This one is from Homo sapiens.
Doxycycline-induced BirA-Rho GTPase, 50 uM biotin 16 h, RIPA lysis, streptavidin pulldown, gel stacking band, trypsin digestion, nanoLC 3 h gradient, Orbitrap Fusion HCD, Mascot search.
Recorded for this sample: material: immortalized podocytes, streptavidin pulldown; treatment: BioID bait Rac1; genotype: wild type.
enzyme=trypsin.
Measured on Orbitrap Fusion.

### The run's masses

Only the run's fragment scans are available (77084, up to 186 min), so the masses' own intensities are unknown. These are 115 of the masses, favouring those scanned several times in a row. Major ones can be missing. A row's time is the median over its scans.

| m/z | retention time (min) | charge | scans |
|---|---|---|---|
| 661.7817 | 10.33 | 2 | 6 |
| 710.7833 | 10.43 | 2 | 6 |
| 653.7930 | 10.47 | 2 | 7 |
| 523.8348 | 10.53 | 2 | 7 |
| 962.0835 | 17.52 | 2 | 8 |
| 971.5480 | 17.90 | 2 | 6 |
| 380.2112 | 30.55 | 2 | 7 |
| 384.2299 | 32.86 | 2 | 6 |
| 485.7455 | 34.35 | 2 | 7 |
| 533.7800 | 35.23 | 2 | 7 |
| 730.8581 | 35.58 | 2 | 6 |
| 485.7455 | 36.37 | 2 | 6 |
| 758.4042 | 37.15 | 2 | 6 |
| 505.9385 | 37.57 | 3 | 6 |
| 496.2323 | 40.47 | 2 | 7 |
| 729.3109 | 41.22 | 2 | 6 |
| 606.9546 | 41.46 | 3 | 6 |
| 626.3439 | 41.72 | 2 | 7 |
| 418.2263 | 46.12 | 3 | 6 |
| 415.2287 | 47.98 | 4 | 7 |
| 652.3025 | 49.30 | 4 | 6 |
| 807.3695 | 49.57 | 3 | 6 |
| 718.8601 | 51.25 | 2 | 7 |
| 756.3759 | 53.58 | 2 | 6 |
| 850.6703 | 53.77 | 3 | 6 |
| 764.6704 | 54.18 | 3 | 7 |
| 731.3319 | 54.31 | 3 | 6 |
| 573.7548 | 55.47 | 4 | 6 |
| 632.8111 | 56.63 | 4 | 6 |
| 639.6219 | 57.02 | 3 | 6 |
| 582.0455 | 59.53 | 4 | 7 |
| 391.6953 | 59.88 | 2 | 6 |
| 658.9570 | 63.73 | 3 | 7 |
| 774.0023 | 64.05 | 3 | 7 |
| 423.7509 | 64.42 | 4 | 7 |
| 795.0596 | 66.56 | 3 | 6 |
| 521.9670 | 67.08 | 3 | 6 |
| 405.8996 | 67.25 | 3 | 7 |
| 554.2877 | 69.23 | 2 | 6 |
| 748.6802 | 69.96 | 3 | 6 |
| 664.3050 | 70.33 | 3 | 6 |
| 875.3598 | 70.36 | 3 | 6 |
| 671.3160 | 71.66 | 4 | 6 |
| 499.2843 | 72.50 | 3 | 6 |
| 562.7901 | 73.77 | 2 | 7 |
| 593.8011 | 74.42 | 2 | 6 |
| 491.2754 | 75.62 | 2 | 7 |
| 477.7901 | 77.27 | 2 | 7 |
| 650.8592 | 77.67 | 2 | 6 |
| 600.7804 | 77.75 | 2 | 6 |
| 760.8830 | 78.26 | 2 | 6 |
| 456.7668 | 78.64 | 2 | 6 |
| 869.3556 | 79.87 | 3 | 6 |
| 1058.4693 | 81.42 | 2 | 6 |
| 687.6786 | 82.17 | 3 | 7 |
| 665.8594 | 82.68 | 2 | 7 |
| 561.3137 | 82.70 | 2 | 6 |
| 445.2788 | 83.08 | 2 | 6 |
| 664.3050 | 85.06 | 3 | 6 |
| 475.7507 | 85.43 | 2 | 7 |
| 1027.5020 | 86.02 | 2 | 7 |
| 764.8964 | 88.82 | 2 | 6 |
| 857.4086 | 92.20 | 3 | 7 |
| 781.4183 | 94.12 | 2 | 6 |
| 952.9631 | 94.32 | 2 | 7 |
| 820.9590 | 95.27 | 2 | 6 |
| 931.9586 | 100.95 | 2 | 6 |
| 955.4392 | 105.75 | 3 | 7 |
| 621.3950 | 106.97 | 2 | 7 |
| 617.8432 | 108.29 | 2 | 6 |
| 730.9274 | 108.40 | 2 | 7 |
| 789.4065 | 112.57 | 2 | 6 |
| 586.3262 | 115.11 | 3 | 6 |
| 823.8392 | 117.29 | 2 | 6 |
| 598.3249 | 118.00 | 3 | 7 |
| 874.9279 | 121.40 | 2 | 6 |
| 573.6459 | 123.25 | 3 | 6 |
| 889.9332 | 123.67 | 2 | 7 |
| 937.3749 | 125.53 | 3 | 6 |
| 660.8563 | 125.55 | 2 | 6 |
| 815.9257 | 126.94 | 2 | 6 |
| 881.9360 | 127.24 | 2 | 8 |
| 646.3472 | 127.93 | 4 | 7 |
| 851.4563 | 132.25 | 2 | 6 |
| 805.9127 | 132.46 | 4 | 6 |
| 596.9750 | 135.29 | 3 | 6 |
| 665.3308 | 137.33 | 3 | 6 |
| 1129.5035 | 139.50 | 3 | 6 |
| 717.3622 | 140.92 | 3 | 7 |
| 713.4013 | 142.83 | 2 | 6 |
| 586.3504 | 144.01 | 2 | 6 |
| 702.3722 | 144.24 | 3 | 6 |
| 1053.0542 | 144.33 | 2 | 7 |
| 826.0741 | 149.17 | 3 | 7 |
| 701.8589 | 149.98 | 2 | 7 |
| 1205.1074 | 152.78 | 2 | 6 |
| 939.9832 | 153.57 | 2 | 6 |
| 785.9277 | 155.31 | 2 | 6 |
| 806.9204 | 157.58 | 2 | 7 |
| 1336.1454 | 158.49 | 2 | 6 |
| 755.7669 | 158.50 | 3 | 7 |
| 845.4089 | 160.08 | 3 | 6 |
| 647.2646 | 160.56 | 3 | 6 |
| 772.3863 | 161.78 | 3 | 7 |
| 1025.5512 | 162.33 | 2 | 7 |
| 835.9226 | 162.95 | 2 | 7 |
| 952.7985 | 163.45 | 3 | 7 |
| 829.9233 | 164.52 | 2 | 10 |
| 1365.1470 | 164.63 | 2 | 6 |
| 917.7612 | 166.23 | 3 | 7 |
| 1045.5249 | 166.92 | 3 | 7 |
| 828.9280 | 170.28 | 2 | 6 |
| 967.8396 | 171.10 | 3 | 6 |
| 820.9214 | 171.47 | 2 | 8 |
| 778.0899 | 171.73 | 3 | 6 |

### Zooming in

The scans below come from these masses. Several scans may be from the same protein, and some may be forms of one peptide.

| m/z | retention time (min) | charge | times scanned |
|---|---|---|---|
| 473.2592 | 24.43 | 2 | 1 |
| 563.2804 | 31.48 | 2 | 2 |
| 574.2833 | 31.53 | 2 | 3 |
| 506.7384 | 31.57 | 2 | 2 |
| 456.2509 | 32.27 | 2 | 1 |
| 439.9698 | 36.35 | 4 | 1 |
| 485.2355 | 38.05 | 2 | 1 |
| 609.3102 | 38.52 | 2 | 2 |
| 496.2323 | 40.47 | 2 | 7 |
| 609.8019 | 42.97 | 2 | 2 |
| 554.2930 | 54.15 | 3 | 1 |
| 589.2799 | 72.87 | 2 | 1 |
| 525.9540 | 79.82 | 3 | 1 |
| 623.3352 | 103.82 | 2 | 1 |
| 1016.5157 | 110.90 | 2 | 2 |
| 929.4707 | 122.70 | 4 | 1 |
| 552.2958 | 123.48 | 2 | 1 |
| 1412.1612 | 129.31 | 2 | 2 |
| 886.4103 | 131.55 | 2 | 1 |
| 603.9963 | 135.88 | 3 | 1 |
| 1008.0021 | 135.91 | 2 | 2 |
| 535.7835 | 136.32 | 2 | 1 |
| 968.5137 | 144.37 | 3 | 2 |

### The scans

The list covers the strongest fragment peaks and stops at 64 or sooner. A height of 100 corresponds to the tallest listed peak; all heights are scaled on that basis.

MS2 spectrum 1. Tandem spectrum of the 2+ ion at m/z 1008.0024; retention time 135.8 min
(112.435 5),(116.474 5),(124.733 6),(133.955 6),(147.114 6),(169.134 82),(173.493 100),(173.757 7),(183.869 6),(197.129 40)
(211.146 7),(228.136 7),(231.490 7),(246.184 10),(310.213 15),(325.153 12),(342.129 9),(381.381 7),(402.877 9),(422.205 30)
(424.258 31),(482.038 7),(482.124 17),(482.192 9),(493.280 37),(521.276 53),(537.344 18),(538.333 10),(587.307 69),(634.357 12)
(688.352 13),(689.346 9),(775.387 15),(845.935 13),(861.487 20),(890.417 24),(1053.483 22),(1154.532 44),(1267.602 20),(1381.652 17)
Sequences that fit:
  [Gln->pyro-Glu]-QNVPVINITYDSTPEDVK (99%)
From: Epidermal growth factor receptor kinase substrate 8 (EPS8, Q12929)
Peaks accounted for: 147.114 is y1 | 246.184 is y2 | 587.307 is y5 | 688.352 is y6 | 775.387 is y7 | 890.417 is y8 | 1053.483 is y9 | 1154.532 is y10 | 1267.602 is y11 | 1381.652 is y12 | 845.935 is y15^2 | 325.153 is b3 | 422.205 is b4 | 521.276 is b5 | 634.357 is b6 | 861.487 is b8 | 493.280 is a5 | 169.134 is int. VP-CO | 197.129 is int. VP | 228.136 is int. IN | 310.213 is int. PVI | 342.129 is int. PED | 424.258 is int. PVIN | 537.344 is int. PVINI

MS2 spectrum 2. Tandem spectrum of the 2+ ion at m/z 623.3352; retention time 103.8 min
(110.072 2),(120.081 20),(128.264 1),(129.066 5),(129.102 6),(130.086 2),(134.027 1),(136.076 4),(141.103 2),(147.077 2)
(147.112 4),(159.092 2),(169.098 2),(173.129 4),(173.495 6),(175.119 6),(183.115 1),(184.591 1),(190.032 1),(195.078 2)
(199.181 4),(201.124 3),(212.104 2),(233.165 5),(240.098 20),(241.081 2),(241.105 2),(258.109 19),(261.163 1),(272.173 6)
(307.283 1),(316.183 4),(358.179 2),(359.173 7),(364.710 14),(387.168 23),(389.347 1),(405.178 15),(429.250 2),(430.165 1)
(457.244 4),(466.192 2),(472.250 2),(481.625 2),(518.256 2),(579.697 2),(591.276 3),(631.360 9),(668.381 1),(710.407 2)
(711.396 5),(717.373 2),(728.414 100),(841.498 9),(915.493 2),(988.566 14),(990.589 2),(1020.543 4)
Sequences that fit:
  EQFIPPYVPR (99%)
From: Epidermal growth factor receptor kinase substrate 8 (EPS8, Q12929)
Peaks accounted for: 175.119 is y1 | 272.173 is y2 | 631.360 is y5 | 316.183 is y5^2 | 728.414 is y6 | 364.710 is y6^2 | 841.498 is y7 | 988.566 is y8 | 258.109 is b2 | 405.178 is b3 | 240.098 is b2-H2O | 241.081 is b2-NH3 | 387.168 is b3-H2O | 233.165 is int. FI-CO | 261.163 is int. FI | 358.179 is int. PPY | 457.244 is int. PPYV | 120.081 is imm. F | 136.076 is imm. Y

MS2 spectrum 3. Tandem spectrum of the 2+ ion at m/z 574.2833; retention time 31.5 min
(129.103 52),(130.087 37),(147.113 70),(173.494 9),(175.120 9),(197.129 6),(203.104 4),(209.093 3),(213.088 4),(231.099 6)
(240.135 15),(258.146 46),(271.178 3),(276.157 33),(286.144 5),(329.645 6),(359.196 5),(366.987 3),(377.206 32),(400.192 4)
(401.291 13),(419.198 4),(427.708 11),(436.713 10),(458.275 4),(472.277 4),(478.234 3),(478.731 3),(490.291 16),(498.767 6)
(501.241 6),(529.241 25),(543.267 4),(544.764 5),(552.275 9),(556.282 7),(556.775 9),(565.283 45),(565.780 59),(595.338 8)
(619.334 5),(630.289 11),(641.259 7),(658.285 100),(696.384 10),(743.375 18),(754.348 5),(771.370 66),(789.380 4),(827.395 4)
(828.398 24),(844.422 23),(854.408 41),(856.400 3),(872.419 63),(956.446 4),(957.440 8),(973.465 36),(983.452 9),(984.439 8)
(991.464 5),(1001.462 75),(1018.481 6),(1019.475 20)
Sequences that fit:
  RENEELTEK (99%)
From: Rho-associated protein kinase 1 (ROCK1, Q13464)
Peaks accounted for: 147.113 is y1 | 276.157 is y2 | 377.206 is y3 | 490.291 is y4 | 619.334 is y5 | 991.464 is y8 | 529.241 is b4 | 658.285 is b5 | 329.645 is b5^2 | 771.370 is b6 | 872.419 is b7 | 436.713 is b7^2 | 1001.462 is b8 | 129.103 is y1-H2O | 130.087 is y1-NH3 | 258.146 is y2-H2O | 359.196 is y3-H2O | 472.277 is y4-H2O | 641.259 is b5-NH3 | 754.348 is b6-NH3 | 854.408 is b7-H2O | 427.708 is b7-H2O^2 | 983.452 is b8-H2O | 984.439 is b8-NH3 | 630.289 is a5 | 743.375 is a6 | 844.422 is a7 | 973.465 is a8 | 565.283 is precursor-H2O^2 | 565.780 is precursor-NH3^2 | 203.104 is int. TE-CO | 213.088 is int. TE-H2O | 231.099 is int. TE

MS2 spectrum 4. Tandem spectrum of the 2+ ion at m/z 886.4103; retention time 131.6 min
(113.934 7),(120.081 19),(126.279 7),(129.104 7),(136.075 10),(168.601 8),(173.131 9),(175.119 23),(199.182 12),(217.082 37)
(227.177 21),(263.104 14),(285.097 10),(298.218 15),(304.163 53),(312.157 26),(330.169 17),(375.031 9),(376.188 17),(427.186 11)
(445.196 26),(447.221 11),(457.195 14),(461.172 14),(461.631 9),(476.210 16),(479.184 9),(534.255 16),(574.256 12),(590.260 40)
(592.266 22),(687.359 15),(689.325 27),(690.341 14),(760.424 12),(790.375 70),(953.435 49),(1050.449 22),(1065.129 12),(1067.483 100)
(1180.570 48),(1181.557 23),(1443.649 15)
Sequences that fit:
  DTIDFLNYTVNGDER (99%)
From: Epidermal growth factor receptor kinase substrate 8 (EPS8, Q12929)
Peaks accounted for: 175.119 is y1 | 304.163 is y2 | 476.210 is y4 | 590.260 is y5 | 689.325 is y6 | 790.375 is y7 | 953.435 is y8 | 1067.483 is y9 | 534.255 is y9^2 | 1180.570 is y10 | 217.082 is b2 | 330.169 is b3 | 445.196 is b4 | 592.266 is b5 | 1050.449 is y9-NH3 | 312.157 is b3-H2O | 427.186 is b4-H2O | 574.256 is b5-H2O | 263.104 is int. DF | 376.188 is int. IDF | 120.081 is imm. F | 136.075 is imm. Y

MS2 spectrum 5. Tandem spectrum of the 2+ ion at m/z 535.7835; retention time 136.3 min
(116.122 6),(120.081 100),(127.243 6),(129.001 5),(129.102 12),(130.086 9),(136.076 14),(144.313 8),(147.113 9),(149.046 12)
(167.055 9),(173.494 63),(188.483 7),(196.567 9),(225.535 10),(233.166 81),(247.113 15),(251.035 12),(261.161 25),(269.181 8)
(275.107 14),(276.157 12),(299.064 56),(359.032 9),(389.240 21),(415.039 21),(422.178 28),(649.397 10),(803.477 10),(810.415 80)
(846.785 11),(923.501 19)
Sequences that fit:
  FLC[Carboxymethyl]IFLEK (99%)
From: DNA-dependent protein kinase catalytic subunit (PRKDC, P78527)
Peaks accounted for: 147.113 is y1 | 276.157 is y2 | 389.240 is y3 | 649.397 is y5 | 810.415 is y6 | 923.501 is y7 | 261.161 is b2 | 422.178 is b3 | 129.102 is y1-H2O | 130.086 is y1-NH3 | 233.166 is a2 | 247.113 is int. LC[Carboxymethyl]-CO | 275.107 is int. LC[Carboxymethyl] | 120.081 is imm. F

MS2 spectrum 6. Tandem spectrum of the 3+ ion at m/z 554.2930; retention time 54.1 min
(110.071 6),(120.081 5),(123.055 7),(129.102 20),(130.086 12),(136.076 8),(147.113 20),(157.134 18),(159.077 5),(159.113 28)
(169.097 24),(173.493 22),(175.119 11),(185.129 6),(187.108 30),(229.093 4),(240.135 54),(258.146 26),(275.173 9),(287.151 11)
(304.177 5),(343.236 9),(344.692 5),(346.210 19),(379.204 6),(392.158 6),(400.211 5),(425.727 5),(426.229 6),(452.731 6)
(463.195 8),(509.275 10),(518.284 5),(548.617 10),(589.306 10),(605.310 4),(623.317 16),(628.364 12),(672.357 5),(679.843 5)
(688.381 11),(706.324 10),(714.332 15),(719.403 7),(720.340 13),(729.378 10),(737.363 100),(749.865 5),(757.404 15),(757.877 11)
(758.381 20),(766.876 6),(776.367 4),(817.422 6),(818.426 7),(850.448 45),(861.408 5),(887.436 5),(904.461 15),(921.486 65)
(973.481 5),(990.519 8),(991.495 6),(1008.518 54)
Sequences that fit:
  TQVK[Carboxymethyl]ELKEEIEEK (50%)
From: Rho-associated protein kinase 1 (ROCK1, Q13464), if the peptide is right
Peaks accounted for: 147.113 is y1 | 518.284 is y4 | 776.367 is y6 | 904.461 is y7 | 452.731 is y7^2 | 509.275 is y8^2 | 258.146 is b4^2 | 757.404 is b6 | 379.204 is b6^2 | 757.877 is b12^2 | 129.102 is y1-H2O | 130.086 is y1-NH3 | 887.436 is y7-NH3 | 548.617 is precursor-NH3^3

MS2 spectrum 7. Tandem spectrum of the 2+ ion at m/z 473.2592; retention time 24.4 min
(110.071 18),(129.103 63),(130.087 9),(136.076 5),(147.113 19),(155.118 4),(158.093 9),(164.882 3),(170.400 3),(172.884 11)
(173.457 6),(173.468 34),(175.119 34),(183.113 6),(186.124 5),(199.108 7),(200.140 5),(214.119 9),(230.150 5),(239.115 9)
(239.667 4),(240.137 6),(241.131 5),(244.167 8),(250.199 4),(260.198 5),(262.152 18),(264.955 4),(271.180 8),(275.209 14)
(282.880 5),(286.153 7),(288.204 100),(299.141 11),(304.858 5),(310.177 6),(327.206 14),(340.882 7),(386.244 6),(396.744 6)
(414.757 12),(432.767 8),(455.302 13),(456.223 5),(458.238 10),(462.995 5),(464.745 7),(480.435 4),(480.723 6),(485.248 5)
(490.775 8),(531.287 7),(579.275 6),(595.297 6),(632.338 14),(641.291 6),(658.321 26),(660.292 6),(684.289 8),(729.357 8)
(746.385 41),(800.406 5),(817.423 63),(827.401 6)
Sequences that fit:
  KANTQDLR (99%)
From: Rho-associated protein kinase 1 (ROCK1, Q13464)
Peaks accounted for: 175.119 is y1 | 288.204 is y2 | 531.287 is y4 | 632.338 is y5 | 746.385 is y6 | 817.423 is y7 | 200.140 is b2 | 658.321 is b6 | 158.093 is y1-NH3 | 271.180 is y2-NH3 | 729.357 is y6-NH3 | 183.113 is b2-NH3 | 641.291 is b6-NH3 | 464.745 is precursor-NH3^2

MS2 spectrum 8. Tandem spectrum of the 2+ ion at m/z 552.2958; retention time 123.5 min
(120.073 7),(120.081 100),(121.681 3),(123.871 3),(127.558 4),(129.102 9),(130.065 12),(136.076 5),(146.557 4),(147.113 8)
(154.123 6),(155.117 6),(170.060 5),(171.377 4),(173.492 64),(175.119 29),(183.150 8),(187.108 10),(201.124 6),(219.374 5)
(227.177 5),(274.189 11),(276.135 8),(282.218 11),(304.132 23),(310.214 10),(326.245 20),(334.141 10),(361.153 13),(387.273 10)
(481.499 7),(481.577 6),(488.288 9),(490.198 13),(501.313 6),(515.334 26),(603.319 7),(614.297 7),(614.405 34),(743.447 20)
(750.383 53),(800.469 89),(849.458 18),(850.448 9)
Sequences that fit:
  [Formyl]-GAFGEVQLVR (90%)
From: Rho-associated protein kinase 1 (ROCK1, Q13464) (or a close relative)
Peaks accounted for: 175.119 is y1 | 274.189 is y2 | 387.273 is y3 | 515.334 is y4 | 614.405 is y5 | 743.447 is y6 | 800.469 is y7 | 304.132 is b3 | 361.153 is b4 | 490.198 is b5 | 276.135 is a3 | 334.141 is int. FGE | 120.081 is imm. F

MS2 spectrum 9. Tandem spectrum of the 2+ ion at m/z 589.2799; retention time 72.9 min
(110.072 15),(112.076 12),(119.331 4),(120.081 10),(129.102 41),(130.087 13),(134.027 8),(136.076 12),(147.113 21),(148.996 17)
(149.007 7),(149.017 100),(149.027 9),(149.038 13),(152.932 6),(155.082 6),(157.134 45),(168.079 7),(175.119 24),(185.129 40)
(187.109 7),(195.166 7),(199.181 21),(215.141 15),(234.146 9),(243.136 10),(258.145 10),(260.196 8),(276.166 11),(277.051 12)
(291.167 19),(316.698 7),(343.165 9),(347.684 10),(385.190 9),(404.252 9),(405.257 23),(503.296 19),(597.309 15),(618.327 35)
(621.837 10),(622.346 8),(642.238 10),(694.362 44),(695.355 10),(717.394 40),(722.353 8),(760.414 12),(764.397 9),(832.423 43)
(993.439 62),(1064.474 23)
Sequences that fit:
  LAC[Carboxymethyl]DVDQVTR (99%)
From: DNA-dependent protein kinase catalytic subunit (PRKDC, P78527)
Peaks accounted for: 175.119 is y1 | 276.166 is y2 | 503.296 is y4 | 618.327 is y5 | 717.394 is y6 | 832.423 is y7 | 993.439 is y8 | 1064.474 is y9 | 185.129 is b2 | 157.134 is a2 | 343.165 is int. VDQ

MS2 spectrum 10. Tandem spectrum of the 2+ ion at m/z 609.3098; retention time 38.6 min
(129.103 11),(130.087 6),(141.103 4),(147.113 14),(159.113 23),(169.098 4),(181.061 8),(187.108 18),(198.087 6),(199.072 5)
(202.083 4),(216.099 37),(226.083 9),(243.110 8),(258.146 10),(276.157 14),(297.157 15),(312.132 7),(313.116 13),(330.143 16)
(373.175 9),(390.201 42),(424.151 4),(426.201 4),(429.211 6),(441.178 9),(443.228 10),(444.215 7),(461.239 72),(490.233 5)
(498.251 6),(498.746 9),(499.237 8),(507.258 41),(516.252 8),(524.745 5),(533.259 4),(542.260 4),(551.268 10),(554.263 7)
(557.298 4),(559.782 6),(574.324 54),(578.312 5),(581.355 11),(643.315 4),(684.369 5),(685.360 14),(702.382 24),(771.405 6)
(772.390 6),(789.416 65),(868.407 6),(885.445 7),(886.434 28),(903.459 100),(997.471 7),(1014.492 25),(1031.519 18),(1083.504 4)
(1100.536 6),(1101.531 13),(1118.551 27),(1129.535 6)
Sequences that fit:
  VSQNSQLANEK (99%)
From: Rho-associated protein kinase 1 (ROCK1, Q13464)
Peaks accounted for: 147.113 is y1 | 276.157 is y2 | 390.201 is y3 | 461.239 is y4 | 574.324 is y5 | 702.382 is y6 | 789.416 is y7 | 903.459 is y8 | 1031.519 is y9 | 1118.551 is y10 | 559.782 is y10^2 | 187.108 is b2 | 429.211 is b4 | 129.103 is y1-H2O | 130.087 is y1-NH3 | 258.146 is y2-H2O | 373.175 is y3-NH3 | 443.228 is y4-H2O | 444.215 is y4-NH3 | 557.298 is y5-NH3 | 684.369 is y6-H2O | 685.360 is y6-NH3 | 771.405 is y7-H2O | 772.390 is y7-NH3 | 885.445 is y8-H2O | 886.434 is y8-NH3 | 1014.492 is y9-NH3 | 507.258 is y9-H2O^2 | 1100.536 is y10-H2O | 1101.531 is y10-NH3 | 551.268 is y10-NH3^2 | 169.098 is b2-H2O | 297.157 is b3-H2O | 159.113 is a2 | 198.087 is int. SQ-H2O | 202.083 is int. NS | 216.099 is int. SQ | 243.110 is int. QN | 312.132 is int. SQN-H2O | 330.143 is int. SQN

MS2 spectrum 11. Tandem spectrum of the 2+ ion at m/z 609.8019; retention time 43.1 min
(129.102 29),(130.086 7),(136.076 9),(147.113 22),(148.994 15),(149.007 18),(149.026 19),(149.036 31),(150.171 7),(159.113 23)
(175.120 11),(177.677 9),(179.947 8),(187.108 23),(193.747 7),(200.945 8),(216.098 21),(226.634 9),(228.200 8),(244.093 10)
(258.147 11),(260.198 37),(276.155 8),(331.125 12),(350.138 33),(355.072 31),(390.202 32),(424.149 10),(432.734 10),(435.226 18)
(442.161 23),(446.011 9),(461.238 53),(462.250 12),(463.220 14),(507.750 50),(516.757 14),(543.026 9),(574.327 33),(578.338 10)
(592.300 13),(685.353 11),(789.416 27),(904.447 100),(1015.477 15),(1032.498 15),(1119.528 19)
Against scan 10, the neutral mass is about 0.98 Da heavier. The peaks in common include scan 10's b2, y1, y2, y3, y4, y5 and y7. Shifted by that mass: that scan's y8 to 904.447, y9 to 1032.498, y10 to 1119.528.
Sequences that fit:
  VSQN[Deamidated]SQLANEK (99%)
From: Rho-associated protein kinase 1 (ROCK1, Q13464)
Peaks accounted for: 147.113 is y1 | 276.155 is y2 | 390.202 is y3 | 461.238 is y4 | 574.327 is y5 | 789.416 is y7 | 904.447 is y8 | 1032.498 is y9 | 516.757 is y9^2 | 1119.528 is y10 | 187.108 is b2 | 129.102 is y1-H2O | 130.086 is y1-NH3 | 258.147 is y2-H2O | 685.353 is y6-NH3 | 1015.477 is y9-NH3 | 507.750 is y9-H2O^2 | 159.113 is a2 | 216.098 is int. SQ | 244.093 is int. QN[Deamidated] | 331.125 is int. SQN[Deamidated]

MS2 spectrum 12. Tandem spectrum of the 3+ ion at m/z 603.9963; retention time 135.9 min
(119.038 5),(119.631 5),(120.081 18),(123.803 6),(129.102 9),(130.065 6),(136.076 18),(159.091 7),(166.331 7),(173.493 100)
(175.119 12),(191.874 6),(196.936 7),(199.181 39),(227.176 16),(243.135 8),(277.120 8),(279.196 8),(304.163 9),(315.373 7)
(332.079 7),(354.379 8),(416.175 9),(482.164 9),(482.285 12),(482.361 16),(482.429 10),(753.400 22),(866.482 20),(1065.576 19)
Sequences that fit:
  LLEFELAQLTK[Carboxymethyl]QYR (35%)
From: Rho-associated protein kinase 1 (ROCK1, Q13464), if the peptide is right
Peaks accounted for: 175.119 is y1 | 753.400 is y5 | 866.482 is y6 | 1065.576 is y8 | 227.176 is b2 | 199.181 is a2 | 120.081 is imm. F | 136.076 is imm. Y

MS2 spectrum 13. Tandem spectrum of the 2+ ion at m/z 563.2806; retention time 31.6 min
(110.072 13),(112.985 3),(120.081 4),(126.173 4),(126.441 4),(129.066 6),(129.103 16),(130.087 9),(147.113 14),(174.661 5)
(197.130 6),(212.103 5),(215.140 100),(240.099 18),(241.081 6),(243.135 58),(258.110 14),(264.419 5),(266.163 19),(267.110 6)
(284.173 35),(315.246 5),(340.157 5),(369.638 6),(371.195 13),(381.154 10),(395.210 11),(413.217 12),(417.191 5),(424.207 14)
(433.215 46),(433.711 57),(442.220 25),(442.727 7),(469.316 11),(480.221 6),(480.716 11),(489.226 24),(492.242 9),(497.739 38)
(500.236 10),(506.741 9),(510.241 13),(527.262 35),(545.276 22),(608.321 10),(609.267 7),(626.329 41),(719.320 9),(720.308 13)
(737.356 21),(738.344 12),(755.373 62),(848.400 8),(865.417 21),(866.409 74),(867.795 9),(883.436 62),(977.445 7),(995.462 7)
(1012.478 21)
Sequences that fit:
  LEQEVNEHK (99%)
From: Rho-associated protein kinase 1 (ROCK1, Q13464)
Peaks accounted for: 147.113 is y1 | 284.173 is y2 | 413.217 is y3 | 527.262 is y4 | 626.329 is y5 | 755.373 is y6 | 883.436 is y7 | 442.220 is y7^2 | 1012.478 is y8 | 506.741 is y8^2 | 243.135 is b2 | 371.195 is b3 | 500.236 is b4 | 129.103 is y1-H2O | 130.087 is y1-NH3 | 266.163 is y2-H2O | 395.210 is y3-H2O | 608.321 is y5-H2O | 737.356 is y6-H2O | 738.344 is y6-NH3 | 865.417 is y7-H2O | 866.409 is y7-NH3 | 433.215 is y7-H2O^2 | 433.711 is y7-NH3^2 | 497.739 is y8-H2O^2 | 215.140 is a2 | 240.099 is int. EQ-H2O | 258.110 is int. EQ | 267.110 is int. EH | 381.154 is int. NEH | 480.221 is int. VNEH | 110.072 is imm. H

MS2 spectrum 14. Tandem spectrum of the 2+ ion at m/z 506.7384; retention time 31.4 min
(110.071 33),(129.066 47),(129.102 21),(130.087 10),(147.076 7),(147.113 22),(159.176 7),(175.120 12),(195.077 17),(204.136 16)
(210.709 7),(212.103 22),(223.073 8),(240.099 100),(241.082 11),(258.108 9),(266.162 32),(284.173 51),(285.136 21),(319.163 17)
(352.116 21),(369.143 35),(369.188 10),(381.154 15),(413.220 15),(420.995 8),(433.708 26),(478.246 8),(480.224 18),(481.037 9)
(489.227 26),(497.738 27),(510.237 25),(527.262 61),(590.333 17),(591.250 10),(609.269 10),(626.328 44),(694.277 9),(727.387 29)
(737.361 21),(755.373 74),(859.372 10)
Relative to scan 13, the neutral mass is about 113.08 Da lighter. Recurring here: that scan's y1, y2, y3, y4, y5 and y6. Moved by the same mass: scan 13's b3 to 258.108 (b2 here).
Sequences that fit:
  EQEVNEHK (99%)
From: Rho-associated protein kinase 1 (ROCK1, Q13464)
Peaks accounted for: 147.113 is y1 | 284.173 is y2 | 413.220 is y3 | 527.262 is y4 | 626.328 is y5 | 755.373 is y6 | 258.108 is b2 | 129.102 is y1-H2O | 130.087 is y1-NH3 | 266.162 is y2-H2O | 510.237 is y4-NH3 | 737.361 is y6-H2O | 369.188 is y6-H2O^2 | 433.708 is y7-NH3^2 | 240.099 is b2-H2O | 241.082 is b2-NH3 | 369.143 is b3-H2O | 497.738 is precursor-H2O^2 | 381.154 is int. NEH | 480.224 is int. VNEH | 110.071 is imm. H

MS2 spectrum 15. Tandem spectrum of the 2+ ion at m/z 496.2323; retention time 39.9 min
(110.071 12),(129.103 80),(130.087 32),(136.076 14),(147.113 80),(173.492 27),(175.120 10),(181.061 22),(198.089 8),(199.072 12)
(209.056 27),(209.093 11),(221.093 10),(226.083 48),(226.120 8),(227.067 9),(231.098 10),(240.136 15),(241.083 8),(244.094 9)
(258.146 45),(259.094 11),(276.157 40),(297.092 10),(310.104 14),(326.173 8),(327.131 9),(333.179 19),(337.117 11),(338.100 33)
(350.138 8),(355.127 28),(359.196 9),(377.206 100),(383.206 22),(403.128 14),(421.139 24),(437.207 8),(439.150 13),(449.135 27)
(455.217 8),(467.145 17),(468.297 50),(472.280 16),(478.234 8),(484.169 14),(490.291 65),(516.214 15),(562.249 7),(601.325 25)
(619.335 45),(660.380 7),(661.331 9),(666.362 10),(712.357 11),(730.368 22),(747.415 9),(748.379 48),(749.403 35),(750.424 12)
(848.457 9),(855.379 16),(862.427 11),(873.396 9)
Compared with scan 3, the neutral mass is about 156.10 Da lighter. The peaks in common include that scan's y1, y2, y3, y4 and y5.
Sequences that fit:
  ENEELTEK (99%)
From: Rho-associated protein kinase 1 (ROCK1, Q13464)
Peaks accounted for: 147.113 is y1 | 276.157 is y2 | 377.206 is y3 | 490.291 is y4 | 619.335 is y5 | 748.379 is y6 | 862.427 is y7 | 244.094 is b2 | 129.103 is y1-H2O | 130.087 is y1-NH3 | 258.146 is y2-H2O | 359.196 is y3-H2O | 472.280 is y4-H2O | 601.325 is y5-H2O | 730.368 is y6-H2O | 226.083 is b2-H2O | 227.067 is b2-NH3 | 355.127 is b3-H2O | 484.169 is b4-H2O | 231.098 is int. TE | 241.083 is int. EE-H2O | 259.094 is int. EE

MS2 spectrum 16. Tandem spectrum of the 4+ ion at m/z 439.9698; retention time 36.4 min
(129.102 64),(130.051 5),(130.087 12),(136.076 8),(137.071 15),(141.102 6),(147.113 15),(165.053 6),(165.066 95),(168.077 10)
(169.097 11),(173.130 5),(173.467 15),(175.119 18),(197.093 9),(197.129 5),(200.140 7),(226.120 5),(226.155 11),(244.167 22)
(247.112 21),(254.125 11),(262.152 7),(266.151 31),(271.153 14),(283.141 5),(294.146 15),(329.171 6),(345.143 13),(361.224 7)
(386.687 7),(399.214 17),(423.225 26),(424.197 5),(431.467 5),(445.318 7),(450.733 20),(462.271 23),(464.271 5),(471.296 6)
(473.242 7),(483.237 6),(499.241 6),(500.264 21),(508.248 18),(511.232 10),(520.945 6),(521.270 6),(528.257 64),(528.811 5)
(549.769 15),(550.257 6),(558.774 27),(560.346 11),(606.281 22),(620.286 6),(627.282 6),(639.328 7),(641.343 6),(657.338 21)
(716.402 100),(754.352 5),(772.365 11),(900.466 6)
Sequences that fit: no peptide assigned

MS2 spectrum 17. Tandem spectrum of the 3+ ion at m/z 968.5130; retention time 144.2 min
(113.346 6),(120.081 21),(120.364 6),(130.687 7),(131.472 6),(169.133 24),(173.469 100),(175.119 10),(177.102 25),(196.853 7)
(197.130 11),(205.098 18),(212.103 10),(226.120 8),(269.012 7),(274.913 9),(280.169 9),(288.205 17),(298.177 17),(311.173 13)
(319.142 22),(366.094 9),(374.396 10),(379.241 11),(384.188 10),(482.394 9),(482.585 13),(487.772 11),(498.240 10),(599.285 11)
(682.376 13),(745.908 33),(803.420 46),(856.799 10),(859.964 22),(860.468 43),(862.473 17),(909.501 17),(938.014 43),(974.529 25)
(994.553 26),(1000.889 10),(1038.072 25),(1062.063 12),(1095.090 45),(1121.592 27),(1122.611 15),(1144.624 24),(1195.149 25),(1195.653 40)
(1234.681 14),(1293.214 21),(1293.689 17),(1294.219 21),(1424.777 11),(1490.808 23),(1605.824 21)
Sequences that fit:
  GFNPVTVNSLGVLN[Deamidated]GAQLFSLNKDELR (99%)
From: Epidermal growth factor receptor kinase substrate 8 (EPS8, Q12929)
Peaks accounted for: 175.119 is y1 | 288.205 is y2 | 974.529 is y8 | 487.772 is y8^2 | 1121.592 is y9 | 1234.681 is y10 | 1490.808 is y13 | 745.908 is y13^2 | 1605.824 is y14 | 803.420 is y14^2 | 859.964 is y15^2 | 909.501 is y16^2 | 938.014 is y17^2 | 994.553 is y18^2 | 1038.072 is y19^2 | 1095.090 is y20^2 | 1144.624 is y21^2 | 1195.149 is y22^2 | 1293.214 is y24^2 | 862.473 is y24^3 | 205.098 is b2 | 319.142 is b3 | 498.240 is b5-NH3 | 599.285 is b6-NH3 | 177.102 is a2 | 169.133 is int. PV-CO | 197.130 is int. PV | 212.103 is int. NP | 280.169 is int. PVT-H2O | 298.177 is int. PVT | 311.173 is int. NPV | 120.081 is imm. F | 860.468 is y15^2 13C | 1195.653 is y22^2 13C

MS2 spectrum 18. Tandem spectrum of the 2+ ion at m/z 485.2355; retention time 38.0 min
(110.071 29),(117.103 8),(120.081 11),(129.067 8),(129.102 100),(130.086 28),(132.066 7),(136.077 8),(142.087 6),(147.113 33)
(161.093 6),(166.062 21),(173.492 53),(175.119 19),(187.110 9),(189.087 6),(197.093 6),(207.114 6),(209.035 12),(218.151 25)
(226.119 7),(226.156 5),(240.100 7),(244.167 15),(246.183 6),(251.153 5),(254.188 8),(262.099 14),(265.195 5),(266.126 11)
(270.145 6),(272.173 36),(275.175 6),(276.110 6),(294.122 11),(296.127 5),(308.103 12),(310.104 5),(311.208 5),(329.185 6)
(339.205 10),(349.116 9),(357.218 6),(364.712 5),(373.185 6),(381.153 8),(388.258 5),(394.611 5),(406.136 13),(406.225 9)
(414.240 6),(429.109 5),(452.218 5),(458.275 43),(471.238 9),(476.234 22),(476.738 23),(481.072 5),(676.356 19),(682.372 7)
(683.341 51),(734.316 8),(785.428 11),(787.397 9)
Sequences that fit:
  [Formyl]-HQSIEEAK (90%)
From: Rho-associated protein kinase 1 (ROCK1, Q13464)
Peaks accounted for: 147.113 is y1 | 218.151 is y2 | 476.234 is y4 | 676.356 is y6 | 166.062 is b1 | 294.122 is b2 | 381.153 is b3 | 129.102 is y1-H2O | 130.086 is y1-NH3 | 329.185 is y3-H2O | 276.110 is b2-H2O | 734.316 is b6-H2O | 266.126 is a2 | 110.071 is imm. H

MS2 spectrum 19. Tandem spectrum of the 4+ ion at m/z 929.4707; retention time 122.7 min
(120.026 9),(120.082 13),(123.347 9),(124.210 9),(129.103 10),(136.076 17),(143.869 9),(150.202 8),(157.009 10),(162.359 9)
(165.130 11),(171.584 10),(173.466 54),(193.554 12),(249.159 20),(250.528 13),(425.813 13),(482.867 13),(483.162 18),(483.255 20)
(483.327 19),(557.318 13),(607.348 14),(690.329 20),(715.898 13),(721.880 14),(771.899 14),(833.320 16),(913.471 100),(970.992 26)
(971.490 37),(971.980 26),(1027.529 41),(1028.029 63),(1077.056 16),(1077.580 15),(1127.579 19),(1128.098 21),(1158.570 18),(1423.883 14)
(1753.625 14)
Sequences that fit:
  LYLVRPEQAAAC[Carboxymethyl]STVLDPNVLVTC[Carboxymethyl]NRPEQEIR via the M+1 peak (60%)
From: Ephrin-B1 (EFNB1, P98172), if the peptide is right
Peaks accounted for: 913.471 is y15^2 | 970.992 is y16^2 | 1027.529 is y17^2 | 1077.056 is y18^2 | 1127.579 is y19^2 | 249.159 is a2 | 136.076 is imm. Y | 971.490 is y16^2 13C | 1028.029 is y17^2 13C

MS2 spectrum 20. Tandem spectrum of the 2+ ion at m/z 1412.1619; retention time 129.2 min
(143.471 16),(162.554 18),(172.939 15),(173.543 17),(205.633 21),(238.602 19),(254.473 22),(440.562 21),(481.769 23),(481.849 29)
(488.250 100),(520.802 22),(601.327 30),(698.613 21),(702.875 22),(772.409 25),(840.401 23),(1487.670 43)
Sequences that fit:
  LLDLSDSTSVASFPSADETDGNLPESR (60%)
From: Rho-associated protein kinase 1 (ROCK1, Q13464), if the peptide is right
Peaks accounted for: 488.250 is y4 | 601.327 is y5 | 772.409 is y7 | 1487.670 is y14

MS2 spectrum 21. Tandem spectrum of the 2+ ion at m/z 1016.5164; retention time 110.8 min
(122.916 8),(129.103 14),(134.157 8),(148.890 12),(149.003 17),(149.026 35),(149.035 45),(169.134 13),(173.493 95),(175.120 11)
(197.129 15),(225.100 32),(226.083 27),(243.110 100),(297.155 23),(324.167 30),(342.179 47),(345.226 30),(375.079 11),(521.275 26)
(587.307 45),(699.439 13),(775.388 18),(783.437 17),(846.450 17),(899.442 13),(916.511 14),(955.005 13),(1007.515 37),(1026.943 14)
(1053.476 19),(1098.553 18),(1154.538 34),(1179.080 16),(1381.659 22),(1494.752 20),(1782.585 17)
Relative to scan 1, the neutral mass is about 17.03 Da heavier. Recurring here: that scan's y5, y7, y9, y10 and y12. Shifted by that mass: scan 1's b3 to 342.179.
Sequences that fit:
  QNVPVINITYDSTPEDVK (90%)
From: Epidermal growth factor receptor kinase substrate 8 (EPS8, Q12929)
Peaks accounted for: 587.307 is y5 | 775.388 is y7 | 1053.476 is y9 | 1154.538 is y10 | 1381.659 is y12 | 1494.752 is y13 | 243.110 is b2 | 342.179 is b3 | 129.103 is y1-H2O | 225.100 is b2-H2O | 226.083 is b2-NH3 | 324.167 is b3-H2O | 521.275 is b5-NH3 | 1007.515 is precursor-H2O^2 | 169.134 is int. VP-CO | 197.129 is int. VP

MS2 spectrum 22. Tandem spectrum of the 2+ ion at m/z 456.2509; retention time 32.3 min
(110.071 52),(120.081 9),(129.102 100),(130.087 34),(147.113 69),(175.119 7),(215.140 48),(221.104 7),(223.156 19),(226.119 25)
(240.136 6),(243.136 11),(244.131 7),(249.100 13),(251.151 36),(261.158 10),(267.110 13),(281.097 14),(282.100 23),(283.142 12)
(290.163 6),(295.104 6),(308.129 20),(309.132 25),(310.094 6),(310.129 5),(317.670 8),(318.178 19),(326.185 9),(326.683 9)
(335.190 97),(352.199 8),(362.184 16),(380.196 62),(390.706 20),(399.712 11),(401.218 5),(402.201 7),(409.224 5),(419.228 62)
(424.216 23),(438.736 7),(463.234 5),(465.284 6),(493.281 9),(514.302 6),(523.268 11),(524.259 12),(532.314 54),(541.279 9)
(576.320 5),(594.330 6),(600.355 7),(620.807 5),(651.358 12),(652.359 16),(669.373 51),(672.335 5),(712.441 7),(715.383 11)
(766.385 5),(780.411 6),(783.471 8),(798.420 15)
Sequences that fit:
  LEHLTGNK (99%)
From: Rho-associated protein kinase 1 (ROCK1, Q13464)
Peaks accounted for: 147.113 is y1 | 261.158 is y2 | 318.178 is y3 | 419.228 is y4 | 532.314 is y5 | 669.373 is y6 | 335.190 is y6^2 | 798.420 is y7 | 399.712 is y7^2 | 243.136 is b2 | 380.196 is b3 | 493.281 is b4 | 594.330 is b5 | 129.102 is y1-H2O | 130.087 is y1-NH3 | 244.131 is y2-NH3 | 401.218 is y4-H2O | 402.201 is y4-NH3 | 514.302 is y5-H2O | 326.185 is y6-H2O^2 | 780.411 is y7-H2O | 390.706 is y7-H2O^2 | 362.184 is b3-H2O | 576.320 is b5-H2O | 215.140 is a2 | 352.199 is a3 | 465.284 is a4 | 223.156 is int. HL-CO | 249.100 is int. EH-H2O | 251.151 is int. HL | 267.110 is int. EH | 409.224 is int. HLTG | 110.071 is imm. H

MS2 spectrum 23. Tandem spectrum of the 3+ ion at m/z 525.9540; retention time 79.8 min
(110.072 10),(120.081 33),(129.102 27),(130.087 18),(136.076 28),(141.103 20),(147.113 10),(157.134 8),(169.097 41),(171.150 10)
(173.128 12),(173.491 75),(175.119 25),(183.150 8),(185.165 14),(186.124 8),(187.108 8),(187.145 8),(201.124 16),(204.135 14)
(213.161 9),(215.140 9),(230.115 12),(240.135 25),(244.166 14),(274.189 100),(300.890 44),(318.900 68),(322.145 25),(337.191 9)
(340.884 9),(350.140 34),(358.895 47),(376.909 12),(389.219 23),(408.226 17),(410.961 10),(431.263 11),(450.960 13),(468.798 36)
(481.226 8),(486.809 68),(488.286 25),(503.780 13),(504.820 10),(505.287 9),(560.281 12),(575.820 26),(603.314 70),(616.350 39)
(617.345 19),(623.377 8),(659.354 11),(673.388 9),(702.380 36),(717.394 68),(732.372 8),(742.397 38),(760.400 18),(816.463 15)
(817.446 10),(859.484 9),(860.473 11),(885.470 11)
Sequences that fit:
  APAPAPPGTVTQVDVR (99%)
From: Epidermal growth factor receptor kinase substrate 8 (EPS8, Q12929)
Peaks accounted for: 175.119 is y1 | 274.189 is y2 | 389.219 is y3 | 488.286 is y4 | 616.350 is y5 | 717.394 is y6 | 816.463 is y7 | 169.097 is b2 | 240.135 is b3 | 337.191 is b4 | 408.226 is b5 | 505.287 is b6 | 659.354 is b8 | 760.400 is b9 | 859.484 is b10 | 575.820 is y11-H2O^2 | 742.397 is b9-H2O | 141.103 is a2

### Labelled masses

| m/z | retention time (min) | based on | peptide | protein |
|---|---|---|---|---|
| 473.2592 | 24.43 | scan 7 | KANTQDLR | ROCK1 |
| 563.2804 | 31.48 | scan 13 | LEQEVNEHK | ROCK1 |
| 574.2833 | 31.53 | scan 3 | RENEELTEK | ROCK1 |
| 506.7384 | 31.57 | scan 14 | EQEVNEHK | ROCK1 |
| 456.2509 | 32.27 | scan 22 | LEHLTGNK | ROCK1 |
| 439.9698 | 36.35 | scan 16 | not assigned | - |
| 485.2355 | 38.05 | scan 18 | [Formyl]-HQSIEEAK | ROCK1 |
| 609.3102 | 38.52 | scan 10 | VSQNSQLANEK | ROCK1 |
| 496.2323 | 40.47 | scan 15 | ENEELTEK | ROCK1 |
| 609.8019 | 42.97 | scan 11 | VSQN[Deamidated]SQLANEK | ROCK1 |
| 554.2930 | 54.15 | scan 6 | TQVK[Carboxymethyl]ELKEEIEEK (uncertain) | ROCK1, if the peptide is right |
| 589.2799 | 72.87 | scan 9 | LAC[Carboxymethyl]DVDQVTR | PRKDC |
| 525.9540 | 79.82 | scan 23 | APAPAPPGTVTQVDVR | EPS8 |
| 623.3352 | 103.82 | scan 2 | EQFIPPYVPR | EPS8 |
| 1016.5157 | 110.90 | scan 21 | QNVPVINITYDSTPEDVK | EPS8 |
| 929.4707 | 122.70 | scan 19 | LYLVRPEQAAAC[Carboxymethyl]STVLDPNVLVTC[Carboxymethyl]NRPEQEIR via the M+1 peak (uncertain) | EFNB1, if the peptide is right |
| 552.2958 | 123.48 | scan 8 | [Formyl]-GAFGEVQLVR | ROCK1 (or a close relative) |
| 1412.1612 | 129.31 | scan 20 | LLDLSDSTSVASFPSADETDGNLPESR (uncertain) | ROCK1, if the peptide is right |
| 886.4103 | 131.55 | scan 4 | DTIDFLNYTVNGDER | EPS8 |
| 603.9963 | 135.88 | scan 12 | LLEFELAQLTK[Carboxymethyl]QYR (only a guess) | ROCK1, if the peptide is right |
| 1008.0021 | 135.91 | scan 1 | [Gln->pyro-Glu]-QNVPVINITYDSTPEDVK | EPS8 |
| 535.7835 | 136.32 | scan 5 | FLC[Carboxymethyl]IFLEK | PRKDC |
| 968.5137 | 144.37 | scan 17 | GFNPVTVNSLGVLN[Deamidated]GAQLFSLNKDELR | EPS8 |

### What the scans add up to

- Scans 1, 2, 4, 17, 21 and 23: 5 peptides of Epidermal growth factor receptor kinase substrate 8 (EPS8, Q12929). These scans cover residues 215-230, 389-403, 423-432, 714-731 and 738-764 of its 822 residues.
- Scans 3, 7, 8, 10, 11, 13, 14, 15, 18 and 22: 9 peptides of Rho-associated protein kinase 1 (ROCK1, Q13464). These scans cover residues 85-94, 529-539, 684-692, 702-709, 755-762, 957-965 and 1021-1028 of its 1354 residues. 1 of the peptides could also come from a close relative. Scans 6, 12 and 20 may belong here too.
- Scans 5 and 9: 2 peptides of DNA-dependent protein kinase catalytic subunit (PRKDC, P78527). These scans cover residues 88-95 and 972-981 of its 4128 residues.